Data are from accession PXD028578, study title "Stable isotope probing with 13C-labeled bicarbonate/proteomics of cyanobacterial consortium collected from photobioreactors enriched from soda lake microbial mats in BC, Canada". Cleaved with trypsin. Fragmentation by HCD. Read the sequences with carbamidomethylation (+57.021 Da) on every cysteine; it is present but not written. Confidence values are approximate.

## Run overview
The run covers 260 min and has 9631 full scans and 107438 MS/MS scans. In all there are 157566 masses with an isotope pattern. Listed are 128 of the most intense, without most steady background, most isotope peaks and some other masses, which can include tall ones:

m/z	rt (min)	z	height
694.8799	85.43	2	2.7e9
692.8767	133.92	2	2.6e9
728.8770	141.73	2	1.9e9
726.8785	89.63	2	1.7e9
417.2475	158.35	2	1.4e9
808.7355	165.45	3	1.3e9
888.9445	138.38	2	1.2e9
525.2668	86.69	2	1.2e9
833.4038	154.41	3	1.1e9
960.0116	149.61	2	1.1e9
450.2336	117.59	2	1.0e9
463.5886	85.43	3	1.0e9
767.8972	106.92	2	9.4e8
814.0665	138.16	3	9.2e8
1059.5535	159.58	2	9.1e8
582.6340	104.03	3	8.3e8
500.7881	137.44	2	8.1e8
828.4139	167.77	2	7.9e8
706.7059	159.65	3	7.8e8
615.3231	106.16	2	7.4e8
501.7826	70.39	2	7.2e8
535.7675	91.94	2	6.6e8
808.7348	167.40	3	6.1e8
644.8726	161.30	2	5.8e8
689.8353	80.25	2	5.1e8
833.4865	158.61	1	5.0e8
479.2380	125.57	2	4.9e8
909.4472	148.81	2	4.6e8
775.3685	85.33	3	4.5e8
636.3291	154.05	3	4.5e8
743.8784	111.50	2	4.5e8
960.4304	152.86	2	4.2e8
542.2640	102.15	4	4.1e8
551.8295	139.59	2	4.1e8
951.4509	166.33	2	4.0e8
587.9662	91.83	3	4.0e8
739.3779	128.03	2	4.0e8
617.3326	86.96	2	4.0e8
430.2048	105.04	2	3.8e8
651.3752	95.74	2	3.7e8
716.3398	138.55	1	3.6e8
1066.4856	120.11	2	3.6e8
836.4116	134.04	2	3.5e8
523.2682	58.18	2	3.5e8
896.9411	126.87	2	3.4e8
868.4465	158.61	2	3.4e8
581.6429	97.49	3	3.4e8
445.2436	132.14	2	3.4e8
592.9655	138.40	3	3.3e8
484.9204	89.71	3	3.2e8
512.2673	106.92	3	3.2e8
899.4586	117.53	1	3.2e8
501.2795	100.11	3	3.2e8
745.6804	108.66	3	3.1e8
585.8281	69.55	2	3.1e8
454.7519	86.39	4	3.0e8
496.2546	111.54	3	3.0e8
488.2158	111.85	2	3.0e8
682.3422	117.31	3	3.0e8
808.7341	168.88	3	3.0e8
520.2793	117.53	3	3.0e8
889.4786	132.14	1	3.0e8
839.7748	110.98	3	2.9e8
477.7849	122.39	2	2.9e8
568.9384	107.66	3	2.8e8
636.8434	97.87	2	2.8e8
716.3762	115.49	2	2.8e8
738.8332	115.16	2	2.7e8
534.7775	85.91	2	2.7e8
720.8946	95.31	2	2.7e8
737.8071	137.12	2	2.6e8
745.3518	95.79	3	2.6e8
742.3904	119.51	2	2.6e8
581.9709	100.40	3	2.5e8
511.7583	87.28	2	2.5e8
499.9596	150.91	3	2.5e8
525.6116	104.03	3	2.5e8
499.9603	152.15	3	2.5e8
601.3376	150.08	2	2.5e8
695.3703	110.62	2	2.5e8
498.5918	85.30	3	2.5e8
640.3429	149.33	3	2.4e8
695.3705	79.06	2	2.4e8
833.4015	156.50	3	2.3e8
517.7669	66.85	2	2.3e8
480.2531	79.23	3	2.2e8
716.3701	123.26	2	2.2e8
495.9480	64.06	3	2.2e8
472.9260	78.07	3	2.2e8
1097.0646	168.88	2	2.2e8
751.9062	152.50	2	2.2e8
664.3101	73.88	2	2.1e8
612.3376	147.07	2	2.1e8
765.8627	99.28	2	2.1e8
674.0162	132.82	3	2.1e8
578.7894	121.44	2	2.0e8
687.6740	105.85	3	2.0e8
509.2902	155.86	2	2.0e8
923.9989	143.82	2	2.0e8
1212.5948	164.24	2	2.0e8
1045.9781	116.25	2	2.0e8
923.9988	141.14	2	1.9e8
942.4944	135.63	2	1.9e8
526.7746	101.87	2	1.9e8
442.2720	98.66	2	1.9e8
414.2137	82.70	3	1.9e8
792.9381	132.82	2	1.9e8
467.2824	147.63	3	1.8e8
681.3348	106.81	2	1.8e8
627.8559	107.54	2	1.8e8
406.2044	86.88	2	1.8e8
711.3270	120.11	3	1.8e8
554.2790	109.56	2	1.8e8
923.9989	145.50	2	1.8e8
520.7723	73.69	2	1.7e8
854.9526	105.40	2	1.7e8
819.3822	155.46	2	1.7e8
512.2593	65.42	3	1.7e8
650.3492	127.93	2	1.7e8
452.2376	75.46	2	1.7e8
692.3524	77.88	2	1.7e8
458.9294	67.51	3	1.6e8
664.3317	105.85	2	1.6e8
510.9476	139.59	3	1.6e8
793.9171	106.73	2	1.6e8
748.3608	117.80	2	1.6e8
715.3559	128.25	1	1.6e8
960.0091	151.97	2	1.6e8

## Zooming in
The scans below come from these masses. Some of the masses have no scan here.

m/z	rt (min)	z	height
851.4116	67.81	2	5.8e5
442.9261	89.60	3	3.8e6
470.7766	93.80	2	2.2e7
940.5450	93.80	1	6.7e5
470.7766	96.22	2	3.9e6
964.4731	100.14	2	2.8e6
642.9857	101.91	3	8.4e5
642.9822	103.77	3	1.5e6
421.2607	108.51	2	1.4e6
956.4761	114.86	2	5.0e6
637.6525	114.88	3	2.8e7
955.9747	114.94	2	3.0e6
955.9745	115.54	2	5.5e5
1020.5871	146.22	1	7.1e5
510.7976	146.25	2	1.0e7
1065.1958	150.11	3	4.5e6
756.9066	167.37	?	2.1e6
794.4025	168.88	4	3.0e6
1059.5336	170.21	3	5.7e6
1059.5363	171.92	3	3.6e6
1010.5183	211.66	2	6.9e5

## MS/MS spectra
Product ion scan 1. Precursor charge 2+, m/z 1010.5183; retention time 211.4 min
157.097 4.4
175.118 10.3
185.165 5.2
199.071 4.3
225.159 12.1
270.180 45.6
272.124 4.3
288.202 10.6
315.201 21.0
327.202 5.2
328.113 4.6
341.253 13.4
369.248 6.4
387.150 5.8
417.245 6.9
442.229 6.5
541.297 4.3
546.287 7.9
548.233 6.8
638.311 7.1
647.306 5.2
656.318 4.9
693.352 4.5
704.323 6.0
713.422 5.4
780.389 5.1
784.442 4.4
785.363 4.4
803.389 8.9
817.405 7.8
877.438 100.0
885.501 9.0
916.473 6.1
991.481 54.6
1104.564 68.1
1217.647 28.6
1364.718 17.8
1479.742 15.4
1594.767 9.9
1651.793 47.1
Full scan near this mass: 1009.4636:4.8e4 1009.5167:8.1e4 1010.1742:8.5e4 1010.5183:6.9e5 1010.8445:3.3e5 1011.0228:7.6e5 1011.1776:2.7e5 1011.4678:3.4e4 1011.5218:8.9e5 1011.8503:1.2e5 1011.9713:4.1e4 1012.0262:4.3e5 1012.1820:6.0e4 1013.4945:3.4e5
Annotation:
y1 +R 175.118
y2 +I 288.202
y3 +E 417.245
y4 +E 546.287
y5 +F 693.352
y6 +S 780.389
y7 +P 877.438
y8 +N 991.481
y9 +L 1104.564
y10 +I 1217.647
y11 +F 1364.718
y12 +D 1479.742
y13 +D 1594.767
y14 +G 1651.793
b2 +VG 157.097
b3 +L 270.180
b4 +V 369.248
b6 +GD 541.297
b7 +D 656.318
b8 +F 803.389
b9 +I 916.473
b7-H2O 638.311
a4 341.253
internal VGD 272.124
internal GLVG 327.202
internal VGDD 387.150
Top candidate: VGLVGDDFILNPSFEEIR (prob. 0.99)

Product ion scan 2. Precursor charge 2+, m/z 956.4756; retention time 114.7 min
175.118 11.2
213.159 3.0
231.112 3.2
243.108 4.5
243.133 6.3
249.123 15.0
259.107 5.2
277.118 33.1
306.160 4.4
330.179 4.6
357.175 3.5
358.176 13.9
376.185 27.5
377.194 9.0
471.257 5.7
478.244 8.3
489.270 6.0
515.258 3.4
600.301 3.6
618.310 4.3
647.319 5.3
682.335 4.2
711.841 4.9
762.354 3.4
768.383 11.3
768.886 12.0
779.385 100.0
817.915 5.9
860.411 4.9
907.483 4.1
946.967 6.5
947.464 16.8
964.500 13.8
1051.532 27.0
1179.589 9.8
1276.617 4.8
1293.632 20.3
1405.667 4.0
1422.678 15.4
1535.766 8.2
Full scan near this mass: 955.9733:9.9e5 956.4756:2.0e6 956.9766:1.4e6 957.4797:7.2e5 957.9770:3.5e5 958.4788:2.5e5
Annotation:
y1 +R 175.118
y2 +M 306.160
y3 +A 377.194
y4 +T 478.244
y6 +GF 682.335
y7 +P 779.385
y8 +K 907.483
y9 +G 964.500
y10 +S 1051.532
y11 +Q 1179.589
y12 +N 1293.632
y12++ 647.319
y13 +E 1422.678
y13++ 711.841
y14 +L 1535.766
y14++ 768.383
y15++ +V 817.915
b2 +EF 277.118
b3 +V 376.185
b4 +L 489.270
b5 +E 618.310
b7 +NQ 860.411
y7-NH3 762.354
y12-NH3 1276.617
b2-H2O 259.107
b3-H2O 358.176
b4-H2O 471.257
b5-H2O 600.301
a2 249.123
prec-H2O++ 946.967
internal VL 213.159
internal NQ 243.108
internal LE 243.133
internal LEN 357.175
y14++ M+1 768.886
prec-H2O++ M+1 947.464
Top candidate: EFVLENQSGKPGFTAMR selected as M+1 (prob. 0.99)

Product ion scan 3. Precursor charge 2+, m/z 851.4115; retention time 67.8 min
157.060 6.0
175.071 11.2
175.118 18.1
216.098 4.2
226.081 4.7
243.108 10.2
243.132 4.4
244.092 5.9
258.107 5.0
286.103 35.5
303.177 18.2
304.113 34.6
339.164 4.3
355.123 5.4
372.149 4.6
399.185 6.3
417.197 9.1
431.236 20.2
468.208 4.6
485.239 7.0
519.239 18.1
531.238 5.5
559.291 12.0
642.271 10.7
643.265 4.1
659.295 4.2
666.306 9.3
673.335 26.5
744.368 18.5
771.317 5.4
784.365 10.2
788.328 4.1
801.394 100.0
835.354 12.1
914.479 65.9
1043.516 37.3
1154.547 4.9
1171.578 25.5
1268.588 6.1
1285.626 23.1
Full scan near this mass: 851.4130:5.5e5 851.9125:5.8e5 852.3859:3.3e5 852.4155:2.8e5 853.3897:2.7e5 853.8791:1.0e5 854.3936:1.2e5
Annotation:
y1 +R 175.118
y2 +Q 303.177
y3 +Q 431.236
y4 +Q 559.291
y5 +N 673.335
y6 +A 744.368
y7 +G 801.394
y8 +L 914.479
y9 +E 1043.516
y10 +Q 1171.578
y11 +N 1285.626
b2 +SS 175.071
b3 +E 304.113
b4 +L 417.197
b5 +N 531.238
b6 +Q 659.295
y7-NH3 784.365
y10-NH3 1154.547
y11-NH3 1268.588
b2-H2O 157.060
b3-H2O 286.103
b4-H2O 399.185
b6-NH3 642.271
b7-NH3 771.317
internal NQ 243.108
internal EL 243.132
internal QE 258.107
internal NQE 372.149
Top candidate: SSELNQELGANQQQR (prob. 0.99)

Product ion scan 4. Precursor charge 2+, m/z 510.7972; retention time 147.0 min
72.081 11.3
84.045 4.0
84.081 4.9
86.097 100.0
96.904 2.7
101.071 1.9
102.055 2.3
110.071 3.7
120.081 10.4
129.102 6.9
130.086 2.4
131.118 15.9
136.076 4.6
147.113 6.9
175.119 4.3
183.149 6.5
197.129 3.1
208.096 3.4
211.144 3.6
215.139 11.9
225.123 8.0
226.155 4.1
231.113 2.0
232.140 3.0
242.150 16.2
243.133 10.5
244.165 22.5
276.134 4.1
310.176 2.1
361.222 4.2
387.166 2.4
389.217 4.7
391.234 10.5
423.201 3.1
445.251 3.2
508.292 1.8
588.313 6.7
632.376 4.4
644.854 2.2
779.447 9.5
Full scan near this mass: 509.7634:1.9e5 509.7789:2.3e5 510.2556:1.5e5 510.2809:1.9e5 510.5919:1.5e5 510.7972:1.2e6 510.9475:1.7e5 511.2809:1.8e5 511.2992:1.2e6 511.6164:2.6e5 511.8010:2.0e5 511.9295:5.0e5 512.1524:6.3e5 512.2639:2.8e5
Annotation:
y1 +K 147.113
y2 +P 244.165
y3 +F 391.234
y6 +GAI 632.376
y7 +F 779.447
b2 +IQ 242.150
b3 +F 389.217
y1-H2O 129.102
y1-NH3 130.086
y2-H2O 226.155
b2-NH3 225.123
a3 361.222
internal QF 276.134
imm(Q-NH3) 84.045
imm(K-NH3) 84.081
imm(L/I) 86.097
imm(Q) 101.071
imm(F) 120.081
Top candidate: IQFGAIFPK (prob. 0.99)

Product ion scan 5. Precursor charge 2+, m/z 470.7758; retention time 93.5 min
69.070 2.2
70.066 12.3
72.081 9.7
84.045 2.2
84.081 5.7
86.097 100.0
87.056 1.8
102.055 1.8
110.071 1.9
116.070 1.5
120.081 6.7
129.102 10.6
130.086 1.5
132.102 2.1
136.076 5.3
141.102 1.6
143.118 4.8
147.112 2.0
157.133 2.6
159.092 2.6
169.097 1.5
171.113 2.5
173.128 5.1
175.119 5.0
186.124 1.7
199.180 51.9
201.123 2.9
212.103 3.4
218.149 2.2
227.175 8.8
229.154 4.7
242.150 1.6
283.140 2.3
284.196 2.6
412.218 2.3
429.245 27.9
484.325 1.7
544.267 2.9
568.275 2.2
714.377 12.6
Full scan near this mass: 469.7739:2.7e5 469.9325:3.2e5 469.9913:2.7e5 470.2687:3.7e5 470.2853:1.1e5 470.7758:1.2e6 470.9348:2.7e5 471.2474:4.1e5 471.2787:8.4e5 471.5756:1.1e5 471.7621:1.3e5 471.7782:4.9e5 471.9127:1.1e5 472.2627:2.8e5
Annotation:
y1 +K 147.112
y2 +A 218.149
y4 +PN 429.245
y5 +D 544.267
y7 +GI 714.377
b2 +LI 227.175
b3 +G 284.196
y1-H2O 129.102
y1-NH3 130.086
y2-NH3 201.123
y4-NH3 412.218
a2 199.180
internal IG-CO 143.118
internal IG 171.113
internal PN 212.103
internal PNA 283.140
imm(P) 70.066
imm(K-NH3) 84.081
imm(L/I) 86.097
imm(N) 87.056
Top candidate: LIGIDPNAK (prob. 0.99)

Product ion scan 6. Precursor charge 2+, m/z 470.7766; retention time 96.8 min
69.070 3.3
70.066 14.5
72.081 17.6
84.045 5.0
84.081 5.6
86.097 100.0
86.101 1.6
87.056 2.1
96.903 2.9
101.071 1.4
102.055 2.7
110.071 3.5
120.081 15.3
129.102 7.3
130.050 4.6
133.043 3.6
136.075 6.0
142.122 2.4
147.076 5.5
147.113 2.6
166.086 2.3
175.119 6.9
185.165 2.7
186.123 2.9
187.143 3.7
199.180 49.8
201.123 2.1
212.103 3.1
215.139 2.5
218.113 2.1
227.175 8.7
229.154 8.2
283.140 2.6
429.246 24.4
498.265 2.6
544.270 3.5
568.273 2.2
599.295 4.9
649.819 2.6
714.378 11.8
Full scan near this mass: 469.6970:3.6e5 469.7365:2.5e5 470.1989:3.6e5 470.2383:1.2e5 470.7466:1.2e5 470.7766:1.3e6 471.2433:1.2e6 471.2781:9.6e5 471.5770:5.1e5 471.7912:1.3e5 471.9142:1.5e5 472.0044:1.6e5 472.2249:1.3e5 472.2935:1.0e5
The same precursor as scan 5, but 3 min later. Recurring here: scan 5's b2, y1, y4, y5 and y7.
Annotation:
y1 +K 147.113
y4 +PNA 429.246
y5 +D 544.270
y7 +GI 714.378
b2 +LI 227.175
y1-H2O 129.102
y2-NH3 201.123
a2 199.180
internal PN 212.103
internal PNA 283.140
imm(P) 70.066
imm(K-NH3) 84.081
imm(L/I) 86.097
imm(N) 87.056
Top candidate: LIGIDPNAK (prob. 0.99)

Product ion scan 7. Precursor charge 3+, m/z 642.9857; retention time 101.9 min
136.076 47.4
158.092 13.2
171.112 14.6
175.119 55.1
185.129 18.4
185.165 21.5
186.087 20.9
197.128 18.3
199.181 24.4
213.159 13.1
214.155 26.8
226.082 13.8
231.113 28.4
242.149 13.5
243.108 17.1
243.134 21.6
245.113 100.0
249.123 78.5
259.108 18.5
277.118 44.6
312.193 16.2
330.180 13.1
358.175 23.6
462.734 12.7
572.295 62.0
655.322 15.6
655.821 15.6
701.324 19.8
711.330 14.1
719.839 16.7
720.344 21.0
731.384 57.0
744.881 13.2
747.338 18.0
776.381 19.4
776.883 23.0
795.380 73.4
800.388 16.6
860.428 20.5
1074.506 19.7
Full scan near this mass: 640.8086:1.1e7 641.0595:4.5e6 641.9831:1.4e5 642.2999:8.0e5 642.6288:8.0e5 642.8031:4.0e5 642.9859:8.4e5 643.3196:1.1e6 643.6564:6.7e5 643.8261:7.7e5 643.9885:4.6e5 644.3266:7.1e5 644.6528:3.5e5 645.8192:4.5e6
Annotation:
y1 +R 175.119
y7 795.380
y12++ 655.322
y13++ +E 719.839
y14++ +L 776.381
b2 +EF 277.118
y1-NH3 158.092
y7-CH4SO 731.384
y13-NH3++ 711.330
b2-H2O 259.108
b3-H2O 358.175
a2 249.123
y12++ M+1 655.821
y13++ M+1 720.344
y14++ M+1 776.883
Top candidate: EFVLENQSGKPGFTAM(+15.99)R (prob. 0.85); none of these (prob. 0.15)

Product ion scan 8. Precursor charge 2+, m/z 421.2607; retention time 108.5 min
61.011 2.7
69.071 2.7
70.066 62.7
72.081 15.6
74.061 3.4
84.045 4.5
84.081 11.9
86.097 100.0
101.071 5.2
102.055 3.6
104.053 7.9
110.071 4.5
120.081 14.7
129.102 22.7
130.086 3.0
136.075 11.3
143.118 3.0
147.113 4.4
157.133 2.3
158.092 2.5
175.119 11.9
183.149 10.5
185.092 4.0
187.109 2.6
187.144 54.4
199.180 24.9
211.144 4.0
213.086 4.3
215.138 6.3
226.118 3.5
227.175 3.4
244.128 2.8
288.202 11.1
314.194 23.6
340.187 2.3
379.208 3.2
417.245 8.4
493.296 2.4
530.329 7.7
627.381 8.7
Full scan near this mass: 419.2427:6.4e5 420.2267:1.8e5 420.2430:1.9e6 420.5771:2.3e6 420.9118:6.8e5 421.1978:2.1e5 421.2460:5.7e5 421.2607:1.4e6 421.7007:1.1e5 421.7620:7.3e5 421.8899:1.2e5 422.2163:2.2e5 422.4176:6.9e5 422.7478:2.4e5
Annotation:
y1 +R 175.119
y2 +I 288.202
y3 +E 417.245
y4 +L 530.329
y5 +P 627.381
y5++ 314.194
b2 +TI 215.138
y1-NH3 158.092
a1 74.061
a2 187.144
internal IP-CO 183.149
internal IP 211.144
internal PLE 340.187
imm(P) 70.066
imm(E-H2O) 84.045
imm(L/I) 86.097
imm(E) 102.055
Top candidate: TIPLEIR (prob. 0.75); none of these (prob. 0.25)

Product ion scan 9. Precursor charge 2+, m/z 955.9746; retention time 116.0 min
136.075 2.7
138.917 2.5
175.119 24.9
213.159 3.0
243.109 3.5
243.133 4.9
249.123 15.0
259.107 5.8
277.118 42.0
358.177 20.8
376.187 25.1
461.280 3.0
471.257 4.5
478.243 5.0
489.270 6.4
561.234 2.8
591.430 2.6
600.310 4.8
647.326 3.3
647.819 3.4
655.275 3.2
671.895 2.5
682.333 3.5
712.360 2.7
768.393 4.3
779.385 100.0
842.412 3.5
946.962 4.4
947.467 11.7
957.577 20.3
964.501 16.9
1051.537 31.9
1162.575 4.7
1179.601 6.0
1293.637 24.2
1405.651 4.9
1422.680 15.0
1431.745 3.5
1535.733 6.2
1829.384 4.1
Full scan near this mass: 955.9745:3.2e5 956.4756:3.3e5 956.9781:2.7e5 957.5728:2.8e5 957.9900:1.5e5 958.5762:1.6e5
Relative to scan 7, this peptide measures about 16.00 Da lighter. The peaks in common include that scan's b2 and y1. Shifted by that mass, divided by the ion's charge: that scan's y7 to 779.385, y12++ to 647.326, y14++ to 768.393.
Annotation:
y1 +R 175.119
y4 +TAM 478.243
y6 +GF 682.333
y7 +P 779.385
y9 +GK 964.501
y10 +S 1051.537
y11 +Q 1179.601
y12 +N 1293.637
y12++ 647.326
y13 +E 1422.680
y14++ +L 768.393
b2 +EF 277.118
b3 +V 376.187
b4 +L 489.270
y11-NH3 1162.575
y13-NH3 1405.651
b2-H2O 259.107
b3-H2O 358.177
b4-H2O 471.257
b7-H2O 842.412
a2 249.123
prec-H2O++ 946.962
prec-NH3++ 947.467
internal VL 213.159
internal NQ 243.109
internal LE 243.133
Top candidate: EFVLENQSGKPGFTAMR (prob. 0.99)

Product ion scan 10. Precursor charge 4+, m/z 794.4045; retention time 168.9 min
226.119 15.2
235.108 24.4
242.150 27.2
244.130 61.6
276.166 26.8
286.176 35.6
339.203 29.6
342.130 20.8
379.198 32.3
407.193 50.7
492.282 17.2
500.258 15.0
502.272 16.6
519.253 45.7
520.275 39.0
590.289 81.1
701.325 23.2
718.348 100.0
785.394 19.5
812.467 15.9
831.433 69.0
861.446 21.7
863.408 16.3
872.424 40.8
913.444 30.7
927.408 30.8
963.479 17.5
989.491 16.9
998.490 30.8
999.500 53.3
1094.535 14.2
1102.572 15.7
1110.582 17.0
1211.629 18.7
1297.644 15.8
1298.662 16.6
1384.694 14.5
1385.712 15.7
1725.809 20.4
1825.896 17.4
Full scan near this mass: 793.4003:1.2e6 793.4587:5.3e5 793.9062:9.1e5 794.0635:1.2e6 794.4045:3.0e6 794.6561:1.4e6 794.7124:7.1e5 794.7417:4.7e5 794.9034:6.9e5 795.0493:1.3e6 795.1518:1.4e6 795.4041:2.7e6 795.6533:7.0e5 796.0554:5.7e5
Annotation:
y2 +TR 276.166
y4 +NE 519.253
y5 +A 590.289
y6 +Q 718.348
y7 +L 831.433
y19++ 1094.535
y24++ 1384.694
b3 +TAA 244.130
b4 +Y 407.193
b5 +I 520.275
y6-NH3 701.325
b3-H2O 226.119
a4 379.198
a5 492.282
internal AY 235.108
internal LQ 242.150
internal PLQ 339.203
internal PDE 342.130
Top candidate: TAAYIPLQEMSINRVESPDEVLQANETR (prob. 0.90)

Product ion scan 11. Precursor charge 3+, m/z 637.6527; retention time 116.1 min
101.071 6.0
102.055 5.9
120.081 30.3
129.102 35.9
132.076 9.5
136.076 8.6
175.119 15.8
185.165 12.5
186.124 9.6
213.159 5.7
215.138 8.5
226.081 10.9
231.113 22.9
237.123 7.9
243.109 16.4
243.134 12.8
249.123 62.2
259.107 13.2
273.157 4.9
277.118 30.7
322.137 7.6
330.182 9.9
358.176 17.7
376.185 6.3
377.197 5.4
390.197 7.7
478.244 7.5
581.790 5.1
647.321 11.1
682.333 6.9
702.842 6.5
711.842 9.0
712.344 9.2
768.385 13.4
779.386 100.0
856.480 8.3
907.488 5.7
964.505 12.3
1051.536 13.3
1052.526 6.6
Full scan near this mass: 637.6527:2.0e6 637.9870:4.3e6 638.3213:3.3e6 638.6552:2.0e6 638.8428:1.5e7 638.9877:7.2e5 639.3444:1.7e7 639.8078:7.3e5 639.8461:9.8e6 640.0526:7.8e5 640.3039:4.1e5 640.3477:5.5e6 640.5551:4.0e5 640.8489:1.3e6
Same neutral mass as scan 9, in a different charge state and at about the same time. Shared peaks include scan 9's y1, y4, y6, y7, y9, y10, y12++ and y14++.
Annotation:
y1 +R 175.119
y3 +AM 377.197
y4 +T 478.244
y6 +GF 682.333
y7 +P 779.386
y7++ 390.197
y8 +K 907.488
y9 +G 964.505
y10 +S 1051.536
y12++ +NQ 647.321
y13++ +E 711.842
y14++ +L 768.385
b2 +EF 277.118
b3 +V 376.185
y4-NH3++ 231.113
y11-NH3++ 581.790
y13-H2O++ 702.842
b2-H2O 259.107
b3-H2O 358.176
a1 102.055
a2 249.123
internal VL-CO 185.165
internal GK 186.124
internal VL 213.159
internal LE-CO 215.138
internal NQ 243.109
internal LE 243.134
internal SGK 273.157
imm(Q) 101.071
imm(F) 120.081
y13++ M+1 712.344
Top candidate: EFVLENQSGKPGFTAMR (prob. 0.99)

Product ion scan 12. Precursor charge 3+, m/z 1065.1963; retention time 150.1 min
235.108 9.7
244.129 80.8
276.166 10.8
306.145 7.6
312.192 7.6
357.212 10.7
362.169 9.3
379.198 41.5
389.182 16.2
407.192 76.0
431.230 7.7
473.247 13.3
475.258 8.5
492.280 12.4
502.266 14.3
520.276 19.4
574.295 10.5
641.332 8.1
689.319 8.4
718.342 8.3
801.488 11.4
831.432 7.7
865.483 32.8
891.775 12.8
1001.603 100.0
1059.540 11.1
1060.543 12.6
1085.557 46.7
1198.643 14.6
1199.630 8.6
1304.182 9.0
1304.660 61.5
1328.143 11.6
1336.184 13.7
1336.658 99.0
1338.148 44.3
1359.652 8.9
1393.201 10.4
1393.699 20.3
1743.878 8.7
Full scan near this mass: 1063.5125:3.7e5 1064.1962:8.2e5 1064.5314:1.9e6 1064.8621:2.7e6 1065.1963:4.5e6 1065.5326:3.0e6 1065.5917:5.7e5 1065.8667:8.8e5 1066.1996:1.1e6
Annotation:
y2 +TR 276.166
y6 718.342
y7 +L 831.432
y9 +EV 1059.540
b3 +TAA 244.129
b4 +Y 407.192
b5 +I 520.276
b4-H2O 389.182
b5-H2O 502.266
b24-H2O++ 1328.143
a4 379.198
a5 492.280
internal AAY 306.145
y9 M+1 1060.543
Top candidate: TAAYIPLQEM(+15.99)SIN(+0.98)RVESPDEVLQANETR selected as M+2 (prob. 0.60); TAAYIPLQ(+0.98)EM(+15.99)SINRVESPDEVLQANETR selected as M+2 (prob. 0.15); TAAYIPLQEM(+15.99)SINRVESPDEVLQANETR selected as M+3 (prob. 0.10)

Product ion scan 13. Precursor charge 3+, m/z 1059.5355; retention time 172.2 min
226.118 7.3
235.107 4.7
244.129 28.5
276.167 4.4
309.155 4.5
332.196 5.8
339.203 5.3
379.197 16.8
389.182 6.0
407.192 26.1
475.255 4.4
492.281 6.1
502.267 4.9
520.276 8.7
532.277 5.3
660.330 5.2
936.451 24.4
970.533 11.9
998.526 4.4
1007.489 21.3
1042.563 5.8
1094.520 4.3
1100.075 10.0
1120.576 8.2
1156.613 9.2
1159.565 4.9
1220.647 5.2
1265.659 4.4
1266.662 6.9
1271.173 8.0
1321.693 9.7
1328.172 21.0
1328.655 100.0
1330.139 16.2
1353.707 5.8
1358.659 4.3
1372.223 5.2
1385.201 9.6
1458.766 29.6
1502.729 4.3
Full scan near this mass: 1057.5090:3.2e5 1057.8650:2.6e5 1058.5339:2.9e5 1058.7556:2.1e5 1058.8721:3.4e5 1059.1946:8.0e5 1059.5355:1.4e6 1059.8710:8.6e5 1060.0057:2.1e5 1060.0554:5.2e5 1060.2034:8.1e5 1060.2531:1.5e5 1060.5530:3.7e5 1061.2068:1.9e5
Annotation:
y2 +TR 276.167
y12 1358.659
y19++ 1094.520
y23++ 1328.172
b3 +TAA 244.129
b4 +Y 407.192
b5 +I 520.276
b24++ 1328.655
b3-H2O 226.118
b4-H2O 389.182
b5-H2O 502.267
a4 379.197
a5 492.281
internal AY 235.107
internal PLQ 339.203
Top candidate: TAAYIPLQEMSINRVESPDEVLQANETR selected as M+2 (prob. 0.50); TAAYIPLQEMSIN(+0.98)RVESPDEVLQANETR selected as M+1 (prob. 0.25); TAAYIPLQ(+0.98)EMSINRVESPDEVLQANETR selected as M+1 (prob. 0.10); none of these (prob. 0.15)

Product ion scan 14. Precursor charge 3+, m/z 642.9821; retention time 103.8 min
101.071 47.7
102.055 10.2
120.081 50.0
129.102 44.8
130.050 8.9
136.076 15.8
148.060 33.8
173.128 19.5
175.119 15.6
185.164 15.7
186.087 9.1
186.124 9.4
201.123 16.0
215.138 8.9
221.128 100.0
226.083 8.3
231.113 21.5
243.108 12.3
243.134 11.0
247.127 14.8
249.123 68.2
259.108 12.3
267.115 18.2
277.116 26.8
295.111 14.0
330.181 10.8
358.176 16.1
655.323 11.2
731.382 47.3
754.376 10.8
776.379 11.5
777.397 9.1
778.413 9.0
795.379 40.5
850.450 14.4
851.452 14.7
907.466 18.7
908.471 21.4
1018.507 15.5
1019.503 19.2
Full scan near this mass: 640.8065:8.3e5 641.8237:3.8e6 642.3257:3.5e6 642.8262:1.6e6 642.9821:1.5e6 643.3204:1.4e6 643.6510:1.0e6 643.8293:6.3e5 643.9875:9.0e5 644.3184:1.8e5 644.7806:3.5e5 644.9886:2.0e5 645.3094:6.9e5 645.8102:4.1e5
Same precursor as scan 7, but 2 min later. The peaks in common include scan 7's b2, y1, y7, y12++ and y14++.
Annotation:
y1 +R 175.119
y7 795.379
y12++ 655.323
y14++ +LE 776.379
b2 +EF 277.116
y7-CH4SO 731.382
b2-H2O 259.108
b3-H2O 358.176
a1 102.055
a2 249.123
imm(Q) 101.071
imm(F) 120.081
Top candidate: EFVLENQSGKPGFTAM(+15.99)R (prob. 0.90)

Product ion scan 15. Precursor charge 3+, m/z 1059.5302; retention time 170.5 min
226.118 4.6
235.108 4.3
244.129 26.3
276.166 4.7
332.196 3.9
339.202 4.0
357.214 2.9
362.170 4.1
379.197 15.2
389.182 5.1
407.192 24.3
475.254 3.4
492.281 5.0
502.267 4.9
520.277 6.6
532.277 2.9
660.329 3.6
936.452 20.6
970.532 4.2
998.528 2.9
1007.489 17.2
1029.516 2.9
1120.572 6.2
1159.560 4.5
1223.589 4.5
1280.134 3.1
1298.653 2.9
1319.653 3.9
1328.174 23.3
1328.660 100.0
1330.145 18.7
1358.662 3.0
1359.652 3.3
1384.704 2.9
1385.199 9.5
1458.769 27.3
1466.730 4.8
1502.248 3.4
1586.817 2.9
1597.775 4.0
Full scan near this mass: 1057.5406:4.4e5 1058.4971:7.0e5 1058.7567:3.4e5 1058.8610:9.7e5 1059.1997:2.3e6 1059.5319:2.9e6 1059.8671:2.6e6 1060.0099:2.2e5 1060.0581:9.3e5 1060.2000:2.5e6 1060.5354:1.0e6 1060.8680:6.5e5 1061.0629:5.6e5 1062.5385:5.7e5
Annotation:
y2 +TR 276.166
y12 1358.662
y18++ 1029.516
y20++ +EM 1159.560
y21++ +Q 1223.589
y22++ +L 1280.134
y23++ +P 1328.660
y24++ +I 1385.199
y25++ +Y 1466.730
y26++ +A 1502.248
b3 +TAA 244.129
b4 +Y 407.192
b5 +I 520.277
y23-H2O++ 1319.653
b3-H2O 226.118
b4-H2O 389.182
b5-H2O 502.267
a4 379.197
a5 492.281
internal AY 235.108
internal PLQ 339.202
Top candidate: TAAYIPLQEMSIN(+0.98)RVESPDEVLQANETR selected as M+1 (prob. 0.50); TAAYIPLQEMSINRVESPDEVLQAN(+0.98)ETR selected as M+1 (prob. 0.30); TAAYIPLQEMSINRVESPDEVLQ(+0.98)ANETR selected as M+1 (prob. 0.10)

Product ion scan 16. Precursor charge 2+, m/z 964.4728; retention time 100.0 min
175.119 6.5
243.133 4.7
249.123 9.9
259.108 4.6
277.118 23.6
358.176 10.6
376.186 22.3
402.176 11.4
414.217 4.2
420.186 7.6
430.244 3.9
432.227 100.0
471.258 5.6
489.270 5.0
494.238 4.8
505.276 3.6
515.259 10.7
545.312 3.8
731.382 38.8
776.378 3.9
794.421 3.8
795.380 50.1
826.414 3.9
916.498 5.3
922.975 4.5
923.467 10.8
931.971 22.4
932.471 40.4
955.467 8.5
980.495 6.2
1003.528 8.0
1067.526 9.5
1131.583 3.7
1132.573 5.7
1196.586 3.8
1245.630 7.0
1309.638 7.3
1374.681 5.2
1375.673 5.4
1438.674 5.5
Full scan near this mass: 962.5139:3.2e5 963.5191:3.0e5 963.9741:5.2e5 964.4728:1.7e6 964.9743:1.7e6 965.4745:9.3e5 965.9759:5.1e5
Annotation:
y1 +R 175.119
y4 +TAM(+15.99) 494.238
y7 +PGF 795.380
y8 +K 923.467
y9 +G 980.495
y10 +S 1067.526
y12 +NQ 1309.638
y13 +E 1438.674
y14++ +L 776.378
b2 +EF 277.118
b3 +V 376.186
b4 +L 489.270
y7-CH4SO 731.382
y9-CH4SO 916.498
y10-CH4SO 1003.528
y11-CH4SO 1131.583
y12-CH4SO 1245.630
y13-CH4SO 1374.681
b2-H2O 259.108
b3-H2O 358.176
b4-H2O 471.258
a2 249.123
prec-CH4SO++ 931.971
internal KPGF 430.244
prec-CH4SO++ M+1 932.471
y13-CH4SO M+1 1375.673
Top candidate: EFVLENQSGKPGFTAM(+15.99)R selected as M+1 (prob. 0.99)

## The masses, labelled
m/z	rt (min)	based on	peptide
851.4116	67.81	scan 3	SSELNQELGANQQQR
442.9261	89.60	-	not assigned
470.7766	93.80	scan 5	LIGIDPNAK
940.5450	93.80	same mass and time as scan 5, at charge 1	LIGIDPNAK
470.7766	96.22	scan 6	LIGIDPNAK
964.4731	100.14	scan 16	EFVLENQSGKPGFTAM(+15.99)R selected as M+1
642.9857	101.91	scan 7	EFVLENQSGKPGFTAM(+15.99)R
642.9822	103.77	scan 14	EFVLENQSGKPGFTAM(+15.99)R
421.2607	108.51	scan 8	TIPLEIR (uncertain)
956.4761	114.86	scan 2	EFVLENQSGKPGFTAMR selected as M+1
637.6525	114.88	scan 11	EFVLENQSGKPGFTAMR
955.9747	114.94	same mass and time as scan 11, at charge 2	EFVLENQSGKPGFTAMR
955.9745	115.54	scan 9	EFVLENQSGKPGFTAMR
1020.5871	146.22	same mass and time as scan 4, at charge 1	IQFGAIFPK
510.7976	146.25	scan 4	IQFGAIFPK
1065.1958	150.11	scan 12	TAAYIPLQEM(+15.99)SIN(+0.98)RVESPDEVLQANETR selected as M+2 (uncertain)
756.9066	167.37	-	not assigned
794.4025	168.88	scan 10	TAAYIPLQEMSINRVESPDEVLQANETR
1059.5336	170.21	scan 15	TAAYIPLQEMSIN(+0.98)RVESPDEVLQANETR selected as M+1 (uncertain)
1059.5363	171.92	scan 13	TAAYIPLQEMSINRVESPDEVLQANETR selected as M+2 (uncertain)
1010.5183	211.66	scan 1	VGLVGDDFILNPSFEEIR